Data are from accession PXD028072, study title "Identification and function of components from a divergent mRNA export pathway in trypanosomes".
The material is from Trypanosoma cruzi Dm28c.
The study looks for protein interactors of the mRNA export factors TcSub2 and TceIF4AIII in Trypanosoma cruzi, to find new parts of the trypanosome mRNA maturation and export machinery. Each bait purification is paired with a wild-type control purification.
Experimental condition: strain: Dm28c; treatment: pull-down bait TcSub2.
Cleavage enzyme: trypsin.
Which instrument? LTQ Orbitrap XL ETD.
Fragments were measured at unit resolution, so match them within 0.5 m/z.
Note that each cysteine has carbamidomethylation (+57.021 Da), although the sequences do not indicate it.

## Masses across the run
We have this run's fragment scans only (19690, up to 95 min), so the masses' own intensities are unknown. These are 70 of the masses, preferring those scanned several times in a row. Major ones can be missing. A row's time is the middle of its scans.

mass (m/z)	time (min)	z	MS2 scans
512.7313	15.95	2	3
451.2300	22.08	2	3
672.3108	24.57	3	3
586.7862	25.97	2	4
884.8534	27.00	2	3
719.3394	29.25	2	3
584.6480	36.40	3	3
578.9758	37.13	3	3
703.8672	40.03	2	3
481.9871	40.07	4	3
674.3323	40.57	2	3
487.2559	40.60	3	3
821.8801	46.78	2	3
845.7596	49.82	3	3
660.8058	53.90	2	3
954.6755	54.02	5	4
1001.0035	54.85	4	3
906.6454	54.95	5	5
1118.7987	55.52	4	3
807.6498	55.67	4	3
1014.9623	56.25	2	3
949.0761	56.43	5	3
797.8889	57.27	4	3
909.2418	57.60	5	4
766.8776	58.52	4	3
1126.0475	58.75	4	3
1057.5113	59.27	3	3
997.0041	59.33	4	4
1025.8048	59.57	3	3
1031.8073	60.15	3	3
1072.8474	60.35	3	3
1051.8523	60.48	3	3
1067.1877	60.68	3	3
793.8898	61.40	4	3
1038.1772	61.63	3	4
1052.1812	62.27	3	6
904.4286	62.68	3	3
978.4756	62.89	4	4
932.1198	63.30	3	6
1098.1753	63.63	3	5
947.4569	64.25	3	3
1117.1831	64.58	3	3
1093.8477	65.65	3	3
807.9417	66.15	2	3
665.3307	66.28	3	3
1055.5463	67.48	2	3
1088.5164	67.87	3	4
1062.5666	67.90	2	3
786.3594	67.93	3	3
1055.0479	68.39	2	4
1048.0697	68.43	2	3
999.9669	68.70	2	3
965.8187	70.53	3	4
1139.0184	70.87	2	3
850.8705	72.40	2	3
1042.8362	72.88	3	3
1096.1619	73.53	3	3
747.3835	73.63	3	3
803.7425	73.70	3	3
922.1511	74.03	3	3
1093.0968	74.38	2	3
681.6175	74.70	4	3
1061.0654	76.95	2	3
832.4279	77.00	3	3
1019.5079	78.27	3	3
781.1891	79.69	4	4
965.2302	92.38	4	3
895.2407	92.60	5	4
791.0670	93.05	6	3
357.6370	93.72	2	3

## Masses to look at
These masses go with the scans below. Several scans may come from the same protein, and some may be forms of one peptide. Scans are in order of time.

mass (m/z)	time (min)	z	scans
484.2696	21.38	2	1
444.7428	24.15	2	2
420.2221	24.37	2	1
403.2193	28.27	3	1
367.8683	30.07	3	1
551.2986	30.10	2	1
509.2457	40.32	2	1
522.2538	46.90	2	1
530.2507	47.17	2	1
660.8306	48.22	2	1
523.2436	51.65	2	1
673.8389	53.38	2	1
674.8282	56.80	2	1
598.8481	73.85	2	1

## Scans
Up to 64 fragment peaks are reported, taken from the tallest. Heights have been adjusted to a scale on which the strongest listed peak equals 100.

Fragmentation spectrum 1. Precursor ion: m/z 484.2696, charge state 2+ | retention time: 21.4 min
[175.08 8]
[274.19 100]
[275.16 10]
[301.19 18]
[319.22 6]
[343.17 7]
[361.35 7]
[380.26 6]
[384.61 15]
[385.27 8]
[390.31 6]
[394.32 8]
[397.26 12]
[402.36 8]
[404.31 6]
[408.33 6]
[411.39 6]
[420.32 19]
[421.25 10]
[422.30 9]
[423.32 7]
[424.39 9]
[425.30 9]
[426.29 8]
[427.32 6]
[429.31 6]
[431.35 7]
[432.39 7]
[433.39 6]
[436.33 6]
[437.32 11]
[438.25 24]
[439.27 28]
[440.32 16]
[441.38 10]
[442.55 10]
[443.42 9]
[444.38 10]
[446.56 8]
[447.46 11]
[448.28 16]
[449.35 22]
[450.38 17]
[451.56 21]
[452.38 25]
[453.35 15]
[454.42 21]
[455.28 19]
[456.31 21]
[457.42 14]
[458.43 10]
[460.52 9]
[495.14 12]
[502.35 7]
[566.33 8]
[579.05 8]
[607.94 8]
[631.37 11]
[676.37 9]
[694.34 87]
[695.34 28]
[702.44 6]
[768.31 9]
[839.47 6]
Assignments:
175.08,y1
274.19,y2
319.22,b3-H2O
420.32,y7++
448.28,b4-H2O
502.35,y4
631.37,y5
676.37,b6-H2O
694.34,b6
695.34,b6 13C
768.31,y6
839.47,y7
Shortlist:
* KAHELDVR (0.99)

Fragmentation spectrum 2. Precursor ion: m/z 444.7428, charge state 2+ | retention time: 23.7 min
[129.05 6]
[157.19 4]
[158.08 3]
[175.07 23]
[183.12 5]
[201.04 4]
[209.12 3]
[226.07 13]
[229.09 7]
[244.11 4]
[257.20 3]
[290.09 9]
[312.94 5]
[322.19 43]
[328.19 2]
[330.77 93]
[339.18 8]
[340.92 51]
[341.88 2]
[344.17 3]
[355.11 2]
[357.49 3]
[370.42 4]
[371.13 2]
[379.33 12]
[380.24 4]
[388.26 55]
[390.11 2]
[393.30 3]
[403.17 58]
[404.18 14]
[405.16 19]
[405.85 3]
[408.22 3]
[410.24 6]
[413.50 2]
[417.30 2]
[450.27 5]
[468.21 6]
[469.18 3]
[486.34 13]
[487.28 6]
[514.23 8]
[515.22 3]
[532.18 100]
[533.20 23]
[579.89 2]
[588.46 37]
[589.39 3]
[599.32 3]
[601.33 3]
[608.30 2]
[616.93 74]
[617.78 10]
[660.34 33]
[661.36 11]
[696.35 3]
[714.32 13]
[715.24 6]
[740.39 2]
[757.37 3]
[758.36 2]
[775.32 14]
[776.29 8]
Assignments:
175.07,y1
201.04,a2
229.09,b2
290.09,y2
330.77,y5++
339.18,b3-H2O
379.33,y6-H2O++
388.26,y6++
403.17,y3
404.18,y3 13C
468.21,b4-H2O
486.34,b4
514.23,y4-H2O
532.18,y4
533.20,y4 13C
599.32,b5
660.34,y5
661.36,y5 13C
696.35,b6-H2O
714.32,b6
715.24,b6 13C
757.37,y6-H2O
775.32,y6
776.29,y6 13C
Shortlist:
* LDKELDR (0.95)

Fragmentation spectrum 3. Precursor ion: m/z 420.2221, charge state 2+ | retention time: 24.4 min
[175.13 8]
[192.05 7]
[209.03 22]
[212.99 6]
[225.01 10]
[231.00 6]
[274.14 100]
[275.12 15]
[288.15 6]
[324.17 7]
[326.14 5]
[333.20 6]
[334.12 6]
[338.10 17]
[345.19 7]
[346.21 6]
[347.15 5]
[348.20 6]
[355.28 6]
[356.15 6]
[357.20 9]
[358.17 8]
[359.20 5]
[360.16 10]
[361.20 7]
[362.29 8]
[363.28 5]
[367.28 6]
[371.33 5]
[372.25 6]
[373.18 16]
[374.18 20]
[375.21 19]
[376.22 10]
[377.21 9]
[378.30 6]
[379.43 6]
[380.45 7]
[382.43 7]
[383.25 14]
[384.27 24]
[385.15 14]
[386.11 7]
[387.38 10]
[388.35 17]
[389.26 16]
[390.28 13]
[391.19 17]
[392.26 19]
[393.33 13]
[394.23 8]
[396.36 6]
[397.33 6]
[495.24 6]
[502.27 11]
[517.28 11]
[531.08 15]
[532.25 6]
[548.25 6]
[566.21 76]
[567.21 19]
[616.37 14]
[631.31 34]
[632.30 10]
Compared with scan 1, the neutral mass is about 128.10 Da lighter. Recurring here: that scan's y1, y2, y4 and y5. Shifted by that mass: scan 1's b6 to 566.21 (b5 here).
Assignments:
175.13,y1
209.03,b2
274.14,y2
338.10,b3
502.27,y4
548.25,b5-H2O
566.21,b5
567.21,b5 13C
631.31,y5
632.30,y5 13C
Shortlist:
* AHELDVR (0.99)

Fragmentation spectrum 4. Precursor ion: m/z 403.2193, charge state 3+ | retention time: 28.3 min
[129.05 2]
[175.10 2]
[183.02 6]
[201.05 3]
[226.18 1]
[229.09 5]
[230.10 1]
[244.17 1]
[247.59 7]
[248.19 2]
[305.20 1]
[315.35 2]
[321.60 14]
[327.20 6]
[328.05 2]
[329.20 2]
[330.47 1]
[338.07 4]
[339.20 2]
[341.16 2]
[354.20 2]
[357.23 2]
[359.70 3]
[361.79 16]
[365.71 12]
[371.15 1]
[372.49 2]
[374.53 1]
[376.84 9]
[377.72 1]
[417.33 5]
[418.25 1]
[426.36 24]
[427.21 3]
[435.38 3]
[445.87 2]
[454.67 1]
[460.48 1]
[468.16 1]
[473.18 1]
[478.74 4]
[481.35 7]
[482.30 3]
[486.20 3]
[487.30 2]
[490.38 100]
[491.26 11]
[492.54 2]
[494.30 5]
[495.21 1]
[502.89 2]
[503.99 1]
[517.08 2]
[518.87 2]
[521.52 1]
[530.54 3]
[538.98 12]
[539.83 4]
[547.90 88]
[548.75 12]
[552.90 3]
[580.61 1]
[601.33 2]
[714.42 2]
Against scan 2, this peptide measures about 319.17 Da heavier. Recurring here: scan 2's b2, b4 and y1. Moved by the same mass, divided by the ion's charge: scan 2's y5++ to 490.38 (y7++ here), y6++ to 547.90 (y8++ here).
Assignments:
175.10,y1
201.05,a2
229.09,b2
247.59,y3++
338.07,y2
361.79,y5++
365.71,y8+++
426.36,y6++
486.20,b4
490.38,y7++
494.30,y3
495.21,y3 13C
538.98,y8-H2O++
547.90,y8++
Shortlist:
* LDKELDRYR (0.99)

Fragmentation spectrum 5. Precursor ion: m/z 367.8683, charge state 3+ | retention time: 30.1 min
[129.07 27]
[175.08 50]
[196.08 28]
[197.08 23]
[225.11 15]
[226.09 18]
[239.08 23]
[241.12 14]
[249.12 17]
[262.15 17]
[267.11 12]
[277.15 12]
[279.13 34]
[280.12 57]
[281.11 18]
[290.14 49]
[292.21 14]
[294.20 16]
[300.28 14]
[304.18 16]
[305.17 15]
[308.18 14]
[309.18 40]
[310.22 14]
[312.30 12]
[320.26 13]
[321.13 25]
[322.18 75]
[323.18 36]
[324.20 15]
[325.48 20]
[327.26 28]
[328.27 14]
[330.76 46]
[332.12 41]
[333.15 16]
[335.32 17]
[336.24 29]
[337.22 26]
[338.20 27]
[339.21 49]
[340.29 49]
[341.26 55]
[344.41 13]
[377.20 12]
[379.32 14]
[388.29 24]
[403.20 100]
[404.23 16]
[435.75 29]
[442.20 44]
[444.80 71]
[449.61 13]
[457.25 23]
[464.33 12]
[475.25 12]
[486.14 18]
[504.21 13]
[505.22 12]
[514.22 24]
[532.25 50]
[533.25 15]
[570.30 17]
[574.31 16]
Against scan 2, this peptide measures about 213.11 Da heavier. Recurring here: that scan's y1, y2, y3, y4, y5++ and y6++. Shifted by that mass: that scan's b2 to 442.20 (b4 here).
Assignments:
175.08,y1
196.08,b2-H2O
290.14,y2
309.18,b3-H2O
327.26,b3
330.76,y5++
388.29,y6++
403.20,y3
404.23,y3 13C
442.20,b4
444.80,y7++
464.33,b8++
532.25,y4
533.25,y4 13C
570.30,b5
Shortlist:
* (fo)-GKLDKELDR (0.85)
* another sequence or form (0.15)

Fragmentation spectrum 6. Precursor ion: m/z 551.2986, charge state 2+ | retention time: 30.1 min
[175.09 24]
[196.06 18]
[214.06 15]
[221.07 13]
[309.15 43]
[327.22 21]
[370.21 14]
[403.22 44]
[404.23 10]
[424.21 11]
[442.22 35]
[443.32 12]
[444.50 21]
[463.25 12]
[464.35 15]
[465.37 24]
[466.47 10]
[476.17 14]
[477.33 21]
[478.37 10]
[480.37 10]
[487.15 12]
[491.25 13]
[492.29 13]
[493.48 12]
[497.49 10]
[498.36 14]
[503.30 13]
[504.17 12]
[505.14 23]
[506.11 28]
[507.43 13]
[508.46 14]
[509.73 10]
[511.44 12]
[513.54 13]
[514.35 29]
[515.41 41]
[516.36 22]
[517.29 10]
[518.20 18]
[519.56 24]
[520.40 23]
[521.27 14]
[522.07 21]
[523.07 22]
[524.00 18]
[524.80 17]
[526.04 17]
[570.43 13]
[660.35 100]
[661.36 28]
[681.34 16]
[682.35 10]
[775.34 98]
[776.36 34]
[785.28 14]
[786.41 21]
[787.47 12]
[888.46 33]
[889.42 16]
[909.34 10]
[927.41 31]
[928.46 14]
The same neutral mass as scan 5, in a different charge state and at about the same time. Shared peaks include that scan's b3, b4, y1 and y3.
Assignments:
175.09,y1
196.06,b2-H2O
214.06,b2
309.15,b3-H2O
327.22,b3
403.22,y3
404.23,y3 13C
424.21,b4-H2O
442.22,b4
443.32,b4 13C
660.35,y5
661.36,y5 13C
681.34,b6-H2O
775.34,y6
776.36,y6 13C
888.46,y7
889.42,y7 13C
927.41,b8
928.46,b8 13C
Shortlist:
* (fo)-GKLDKELDR (0.85)
* another sequence or form (0.15)

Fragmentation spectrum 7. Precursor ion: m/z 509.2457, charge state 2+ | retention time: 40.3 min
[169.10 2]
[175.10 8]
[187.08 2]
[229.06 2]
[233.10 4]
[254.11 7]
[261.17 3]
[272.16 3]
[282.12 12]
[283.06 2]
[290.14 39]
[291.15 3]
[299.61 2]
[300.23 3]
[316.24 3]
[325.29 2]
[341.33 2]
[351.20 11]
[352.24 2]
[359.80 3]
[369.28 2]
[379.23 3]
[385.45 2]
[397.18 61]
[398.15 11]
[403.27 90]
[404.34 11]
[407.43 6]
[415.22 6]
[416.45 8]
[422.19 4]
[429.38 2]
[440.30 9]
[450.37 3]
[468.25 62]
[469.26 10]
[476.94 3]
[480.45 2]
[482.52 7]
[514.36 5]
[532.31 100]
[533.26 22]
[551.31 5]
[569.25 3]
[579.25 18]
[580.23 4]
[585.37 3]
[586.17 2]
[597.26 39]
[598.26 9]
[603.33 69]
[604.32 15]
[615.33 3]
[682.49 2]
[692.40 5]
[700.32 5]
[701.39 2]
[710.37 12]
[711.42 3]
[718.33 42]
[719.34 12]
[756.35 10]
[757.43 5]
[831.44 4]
Assignments:
169.10,b2-H2O
175.10,y1
187.08,b2
282.12,b3-H2O
290.14,y2
300.23,b3
359.80,y6++
397.18,b4-H2O
398.15,b4-H2O 13C
403.27,y3
404.34,y3 13C
415.22,b4
416.45,y7++
468.25,b5-H2O
469.26,b5-H2O 13C
514.36,y4-H2O
532.31,y4
533.26,y4 13C
585.37,y5-H2O
586.17,y5-H2O 13C
597.26,b6-H2O
598.26,b6-H2O 13C
603.33,y5
604.32,y5 13C
615.33,b6
710.37,b7-H2O
711.42,b7-H2O 13C
718.33,y6
719.34,y6 13C
831.44,y7
Shortlist:
* EGLDAELDR (0.99)

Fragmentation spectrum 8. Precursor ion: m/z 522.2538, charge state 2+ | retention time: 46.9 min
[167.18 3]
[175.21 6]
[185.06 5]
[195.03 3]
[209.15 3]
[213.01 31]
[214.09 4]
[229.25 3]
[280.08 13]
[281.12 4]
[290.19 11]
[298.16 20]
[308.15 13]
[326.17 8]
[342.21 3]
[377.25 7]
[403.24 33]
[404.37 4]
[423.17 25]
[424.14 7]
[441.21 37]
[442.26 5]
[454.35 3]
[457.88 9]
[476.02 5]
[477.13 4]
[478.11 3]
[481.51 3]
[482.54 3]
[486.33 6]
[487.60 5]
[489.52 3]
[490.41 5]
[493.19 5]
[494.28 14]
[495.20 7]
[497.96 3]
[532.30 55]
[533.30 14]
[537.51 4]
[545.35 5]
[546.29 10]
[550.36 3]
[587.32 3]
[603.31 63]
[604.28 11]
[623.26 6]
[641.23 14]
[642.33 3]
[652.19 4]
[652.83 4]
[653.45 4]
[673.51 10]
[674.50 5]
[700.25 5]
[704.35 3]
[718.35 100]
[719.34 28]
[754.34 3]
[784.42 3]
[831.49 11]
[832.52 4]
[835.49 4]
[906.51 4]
Against scan 7, the neutral mass is about 26.02 Da heavier. Recurring here: that scan's y1, y2, y3, y4, y5, y6 and y7. Moved by the same mass: scan 7's b2 to 213.01, b3 to 326.17, b4 to 441.21, b6 to 641.23.
Assignments:
175.21,y1
185.06,a2
195.03,b2-H2O
213.01,b2
290.19,y2
298.16,a3
308.15,b3-H2O
326.17,b3
403.24,y3
404.37,y3 13C
423.17,b4-H2O
424.14,b4-H2O 13C
441.21,b4
442.26,b4 13C
494.28,b5-H2O
532.30,y4
533.30,y4 13C
603.31,y5
604.28,y5 13C
623.26,b6-H2O
641.23,b6
642.33,b6 13C
700.25,y6-H2O
718.35,y6
719.34,y6 13C
754.34,b7
831.49,y7
832.52,y7 13C
Shortlist:
* (+26)-EGLDAELDR (0.70)
* another sequence or form (0.30)

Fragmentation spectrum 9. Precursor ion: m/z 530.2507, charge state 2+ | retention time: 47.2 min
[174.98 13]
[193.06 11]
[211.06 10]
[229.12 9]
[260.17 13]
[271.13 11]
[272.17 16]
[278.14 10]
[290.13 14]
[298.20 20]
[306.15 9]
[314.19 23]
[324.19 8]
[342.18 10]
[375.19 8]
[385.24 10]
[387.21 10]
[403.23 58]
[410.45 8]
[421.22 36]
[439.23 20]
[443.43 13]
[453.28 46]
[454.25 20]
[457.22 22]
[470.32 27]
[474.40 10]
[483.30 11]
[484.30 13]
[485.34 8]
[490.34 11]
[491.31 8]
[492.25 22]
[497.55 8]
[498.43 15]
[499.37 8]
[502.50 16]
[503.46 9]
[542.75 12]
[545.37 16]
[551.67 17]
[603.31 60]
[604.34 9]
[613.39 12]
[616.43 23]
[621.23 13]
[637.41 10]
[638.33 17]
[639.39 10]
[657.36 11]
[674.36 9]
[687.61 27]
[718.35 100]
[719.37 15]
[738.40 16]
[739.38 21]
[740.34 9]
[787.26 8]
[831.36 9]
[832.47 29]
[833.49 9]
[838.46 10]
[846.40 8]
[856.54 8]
Compared with scan 7, this peptide measures about 42.01 Da heavier. Shared peaks include scan 7's y1, y2, y3, y5, y6 and y7. Moved by the same mass: scan 7's b2 to 229.12, b3 to 342.18, b4 to 457.22, b6 to 657.36.
Assignments:
174.98,y1
211.06,b2-H2O
229.12,b2
272.17,y2-H2O
290.13,y2
314.19,a3
324.19,b3-H2O
342.18,b3
385.24,y3-H2O
403.23,y3
439.23,b4-H2O
457.22,b4
603.31,y5
604.34,y5 13C
657.36,b6
718.35,y6
719.37,y6 13C
831.36,y7
Shortlist:
* (ac)-EGLDAELDR (0.70)
* another sequence or form (0.30)

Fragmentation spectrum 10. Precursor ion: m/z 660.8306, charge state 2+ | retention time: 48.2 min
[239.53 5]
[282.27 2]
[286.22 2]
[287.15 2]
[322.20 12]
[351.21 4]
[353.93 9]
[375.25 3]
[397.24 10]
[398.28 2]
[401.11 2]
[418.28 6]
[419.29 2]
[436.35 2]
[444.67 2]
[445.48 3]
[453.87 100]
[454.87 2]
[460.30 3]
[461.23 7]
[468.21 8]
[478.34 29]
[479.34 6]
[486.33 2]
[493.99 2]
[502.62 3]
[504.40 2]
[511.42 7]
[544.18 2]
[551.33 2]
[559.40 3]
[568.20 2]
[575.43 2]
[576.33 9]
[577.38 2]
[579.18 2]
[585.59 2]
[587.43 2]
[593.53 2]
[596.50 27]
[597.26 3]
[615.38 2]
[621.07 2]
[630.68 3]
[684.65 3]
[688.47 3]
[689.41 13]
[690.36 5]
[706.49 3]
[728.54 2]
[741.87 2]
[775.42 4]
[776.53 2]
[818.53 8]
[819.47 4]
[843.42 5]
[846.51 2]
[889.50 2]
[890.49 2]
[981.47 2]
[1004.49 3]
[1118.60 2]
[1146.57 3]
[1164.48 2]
Against scan 7, the neutral mass is about 303.17 Da heavier. The peaks in common include that scan's b6. Shifted by that mass, divided by the ion's charge: scan 7's y1 to 478.34 (y3 here), y3 to 706.49 (y5 here), y6++ to 511.42 (y8++ here).
Assignments:
322.20,y2
353.93,y5++
397.24,b4-H2O
398.28,b4-H2O 13C
418.28,y6++
453.87,y7++
460.30,y3-H2O
461.23,y3-NH3
468.21,b5-H2O
478.34,y3
479.34,y3 13C
511.42,y8++
576.33,y4-NH3
577.38,y4-NH3 13C
596.50,y10++
615.38,b6
688.47,y5-H2O
689.41,y5-NH3
690.36,y5-NH3 13C
706.49,y5
818.53,y6-NH3
819.47,y6-NH3 13C
843.42,b8
889.50,y7-NH3
981.47,b9-H2O
1004.49,y8-NH3
1118.60,a10
1146.57,b10
Shortlist:
* EGLDAELDRFR (0.99)

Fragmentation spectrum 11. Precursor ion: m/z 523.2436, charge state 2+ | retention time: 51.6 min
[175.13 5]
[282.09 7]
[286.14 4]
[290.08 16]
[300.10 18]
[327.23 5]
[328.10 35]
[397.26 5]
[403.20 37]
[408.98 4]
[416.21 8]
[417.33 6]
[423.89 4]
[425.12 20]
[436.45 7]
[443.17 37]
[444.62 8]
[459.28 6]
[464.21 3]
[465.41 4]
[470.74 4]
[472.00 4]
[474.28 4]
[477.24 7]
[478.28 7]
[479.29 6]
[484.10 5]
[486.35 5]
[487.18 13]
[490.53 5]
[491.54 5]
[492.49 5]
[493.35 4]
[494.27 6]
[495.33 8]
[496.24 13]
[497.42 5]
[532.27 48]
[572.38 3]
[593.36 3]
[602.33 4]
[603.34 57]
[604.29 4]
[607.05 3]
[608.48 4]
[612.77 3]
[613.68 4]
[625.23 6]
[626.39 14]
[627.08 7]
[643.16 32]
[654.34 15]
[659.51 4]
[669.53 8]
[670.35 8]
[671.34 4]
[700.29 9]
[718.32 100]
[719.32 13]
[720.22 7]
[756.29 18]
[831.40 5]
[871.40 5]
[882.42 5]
Compared with scan 7, the neutral mass is about 28.00 Da heavier. Recurring here: scan 7's y1, y2, y3, y4, y5, y6, y7 and y7++. Moved by the same mass: scan 7's b3 to 328.10, b4 to 443.17, b6 to 643.16.
Assignments:
175.13,y1
290.08,y2
300.10,a3
328.10,b3
403.20,y3
416.21,y7++
425.12,b4-H2O
443.17,b4
444.62,y8++
496.24,b5-H2O
497.42,b5-H2O 13C
532.27,y4
603.34,y5
604.29,y5 13C
625.23,b6-H2O
643.16,b6
700.29,y6-H2O
718.32,y6
719.32,y6 13C
756.29,b7
831.40,y7
Shortlist:
* (fo)-EGLDAELDR (0.90)

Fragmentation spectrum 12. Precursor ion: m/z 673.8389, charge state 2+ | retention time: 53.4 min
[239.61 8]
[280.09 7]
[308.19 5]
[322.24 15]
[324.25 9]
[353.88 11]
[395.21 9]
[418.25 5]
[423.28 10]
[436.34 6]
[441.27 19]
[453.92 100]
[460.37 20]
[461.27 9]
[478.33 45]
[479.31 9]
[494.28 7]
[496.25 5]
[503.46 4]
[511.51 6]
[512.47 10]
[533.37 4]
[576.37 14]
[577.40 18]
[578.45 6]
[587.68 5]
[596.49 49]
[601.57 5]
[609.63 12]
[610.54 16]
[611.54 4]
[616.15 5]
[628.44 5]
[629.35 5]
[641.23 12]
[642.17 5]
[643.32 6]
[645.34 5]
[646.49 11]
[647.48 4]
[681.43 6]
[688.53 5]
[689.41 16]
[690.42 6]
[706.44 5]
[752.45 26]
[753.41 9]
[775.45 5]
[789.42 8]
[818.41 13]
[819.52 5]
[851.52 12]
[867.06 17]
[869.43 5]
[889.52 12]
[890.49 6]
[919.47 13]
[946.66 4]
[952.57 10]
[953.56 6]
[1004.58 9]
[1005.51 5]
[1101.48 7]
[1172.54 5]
Relative to scan 10, this peptide measures about 26.02 Da heavier. Recurring here: that scan's y2, y3, y5, y5++, y6++, y7++, y8++ and y10++. Moved by the same mass: scan 10's b6 to 641.23, b8 to 869.43, b10 to 1172.54.
Assignments:
308.19,b3-H2O
322.24,y2
353.88,y5++
418.25,y6++
423.28,b4-H2O
441.27,b4
453.92,y7++
460.37,y3-H2O
478.33,y3
479.31,y3 13C
494.28,b5-H2O
511.51,y8++
576.37,y4-NH3
596.49,y10++
641.23,b6
642.17,b6 13C
688.53,y5-H2O
689.41,y5-NH3
690.42,y5-NH3 13C
706.44,y5
818.41,y6-NH3
819.52,y6-NH3 13C
851.52,b8-H2O
869.43,b8
889.52,y7-NH3
890.49,y7-NH3 13C
1004.58,y8-NH3
1005.51,y8-NH3 13C
1172.54,b10
Shortlist:
* (+26)-EGLDAELDRFR (0.90)

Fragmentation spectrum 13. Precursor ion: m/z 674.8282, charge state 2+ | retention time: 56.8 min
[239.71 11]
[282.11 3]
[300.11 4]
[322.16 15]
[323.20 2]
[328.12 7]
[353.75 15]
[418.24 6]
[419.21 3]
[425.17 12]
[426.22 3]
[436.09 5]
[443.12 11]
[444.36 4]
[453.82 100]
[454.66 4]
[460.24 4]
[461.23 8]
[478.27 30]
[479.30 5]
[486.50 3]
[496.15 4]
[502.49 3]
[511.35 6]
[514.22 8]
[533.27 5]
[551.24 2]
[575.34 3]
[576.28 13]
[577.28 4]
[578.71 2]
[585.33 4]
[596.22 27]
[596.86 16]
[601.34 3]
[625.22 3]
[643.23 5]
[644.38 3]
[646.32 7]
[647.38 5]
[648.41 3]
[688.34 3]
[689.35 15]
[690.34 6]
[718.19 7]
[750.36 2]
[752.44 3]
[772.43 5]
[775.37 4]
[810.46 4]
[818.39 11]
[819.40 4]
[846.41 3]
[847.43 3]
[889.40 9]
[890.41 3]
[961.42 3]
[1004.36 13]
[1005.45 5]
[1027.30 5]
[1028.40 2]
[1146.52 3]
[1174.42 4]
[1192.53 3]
Against scan 10, the neutral mass is about 28.00 Da heavier. Recurring here: that scan's y2, y3, y5++, y6++, y7++ and y10++. Moved by the same mass: scan 10's b6 to 643.23, b10 to 1174.42.
Assignments:
300.11,a3
322.16,y2
328.12,b3
353.75,y5++
418.24,y6++
425.17,b4-H2O
426.22,b4-H2O 13C
443.12,b4
453.82,y7++
460.24,y3-H2O
461.23,y3-NH3
478.27,y3
479.30,y3 13C
496.15,b5-H2O
514.22,b5
575.34,y4-H2O
576.28,y4-NH3
577.28,y4-NH3 13C
596.22,y10++
625.22,b6-H2O
643.23,b6
688.34,y5-H2O
689.35,y5-NH3
690.34,y5-NH3 13C
818.39,y6-NH3
819.40,y6-NH3 13C
889.40,y7-NH3
890.41,y7-NH3 13C
1004.36,y8-NH3
1005.45,y8-NH3 13C
1146.52,a10
1174.42,b10
Shortlist:
* (fo)-EGLDAELDRFR (0.90)

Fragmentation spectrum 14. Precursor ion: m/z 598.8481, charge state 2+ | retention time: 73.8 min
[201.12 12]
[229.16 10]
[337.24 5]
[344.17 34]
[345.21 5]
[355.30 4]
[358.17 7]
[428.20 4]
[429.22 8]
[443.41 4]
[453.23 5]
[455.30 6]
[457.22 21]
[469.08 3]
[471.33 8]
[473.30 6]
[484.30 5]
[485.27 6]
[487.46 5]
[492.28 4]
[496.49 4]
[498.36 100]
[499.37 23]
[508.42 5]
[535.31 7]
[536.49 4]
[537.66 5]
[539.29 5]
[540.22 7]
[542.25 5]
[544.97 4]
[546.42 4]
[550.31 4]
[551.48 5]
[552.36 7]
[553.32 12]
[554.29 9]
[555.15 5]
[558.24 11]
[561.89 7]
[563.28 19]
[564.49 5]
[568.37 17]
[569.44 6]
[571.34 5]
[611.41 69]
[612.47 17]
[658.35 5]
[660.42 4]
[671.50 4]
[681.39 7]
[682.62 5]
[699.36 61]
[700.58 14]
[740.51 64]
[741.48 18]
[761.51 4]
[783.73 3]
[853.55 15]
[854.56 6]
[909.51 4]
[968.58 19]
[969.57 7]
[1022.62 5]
Assignments:
201.12,a2
229.16,b2
344.17,b3
429.22,a4
457.22,b4
498.36,y4
499.37,y4 13C
558.24,a5
568.37,b5-H2O
569.44,b5-H2O 13C
611.41,y5
612.47,y5 13C
681.39,b6-H2O
699.36,b6
740.51,y6
741.48,y6 13C
853.55,y7
854.56,y7 13C
909.51,b8
968.58,y8
969.57,y8 13C
1022.62,b9
Shortlist:
* DLDLEIPLLR (0.99)

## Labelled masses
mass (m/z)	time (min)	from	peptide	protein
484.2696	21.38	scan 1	KAHELDVR	60S ribosomal protein L32 (V5ATH5)
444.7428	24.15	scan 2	LDKELDR	Chromatin target of PRMT1 protein C-terminal domain-containing protein (A0A2V2WIQ6)
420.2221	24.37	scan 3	AHELDVR	60S ribosomal protein L32 (V5ATH5)
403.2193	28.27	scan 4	LDKELDRYR	Chromatin target of PRMT1 protein C-terminal domain-containing protein (A0A2V2WIQ6)
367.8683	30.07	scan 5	(fo)-GKLDKELDR	Chromatin target of PRMT1 protein C-terminal domain-containing protein (A0A2V2WIQ6)
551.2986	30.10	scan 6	(fo)-GKLDKELDR	Chromatin target of PRMT1 protein C-terminal domain-containing protein (A0A2V2WIQ6)
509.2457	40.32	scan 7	EGLDAELDR	Chromatin target of PRMT1 protein C-terminal domain-containing protein (A0A2V2WIQ6)
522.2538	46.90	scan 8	(+26)-EGLDAELDR (uncertain)	Chromatin target of PRMT1 protein C-terminal domain-containing protein (A0A2V2WIQ6), if the peptide is right
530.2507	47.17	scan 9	(ac)-EGLDAELDR (uncertain)	Chromatin target of PRMT1 protein C-terminal domain-containing protein (A0A2V2WIQ6), if the peptide is right
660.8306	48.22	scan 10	EGLDAELDRFR	Chromatin target of PRMT1 protein C-terminal domain-containing protein (A0A2V2WIQ6)
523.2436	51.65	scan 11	(fo)-EGLDAELDR	Chromatin target of PRMT1 protein C-terminal domain-containing protein (A0A2V2WIQ6)
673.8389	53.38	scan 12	(+26)-EGLDAELDRFR	Chromatin target of PRMT1 protein C-terminal domain-containing protein (A0A2V2WIQ6)
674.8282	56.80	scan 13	(fo)-EGLDAELDRFR	Chromatin target of PRMT1 protein C-terminal domain-containing protein (A0A2V2WIQ6)
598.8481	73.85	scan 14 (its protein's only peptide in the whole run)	DLDLEIPLLR	Putative delta-4 fatty acid desaturase (A0A2V2WD22) (rests on one peptide)

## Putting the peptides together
- Scans 1 and 3: 2 peptides of 60S ribosomal protein L32 (TCDM_14427, V5ATH5). These scans cover residues 112-119 of its 132 residues.
- Scans 2, 4, 5, 6, 7, 10, 11, 12 and 13: 5 peptides of Chromatin target of PRMT1 protein C-terminal domain-containing protein (C3747_113g95, A0A2V2WIQ6). These scans cover residues 163-173 and 197-207 of its 210 residues. Scans 8 and 9 may belong here too.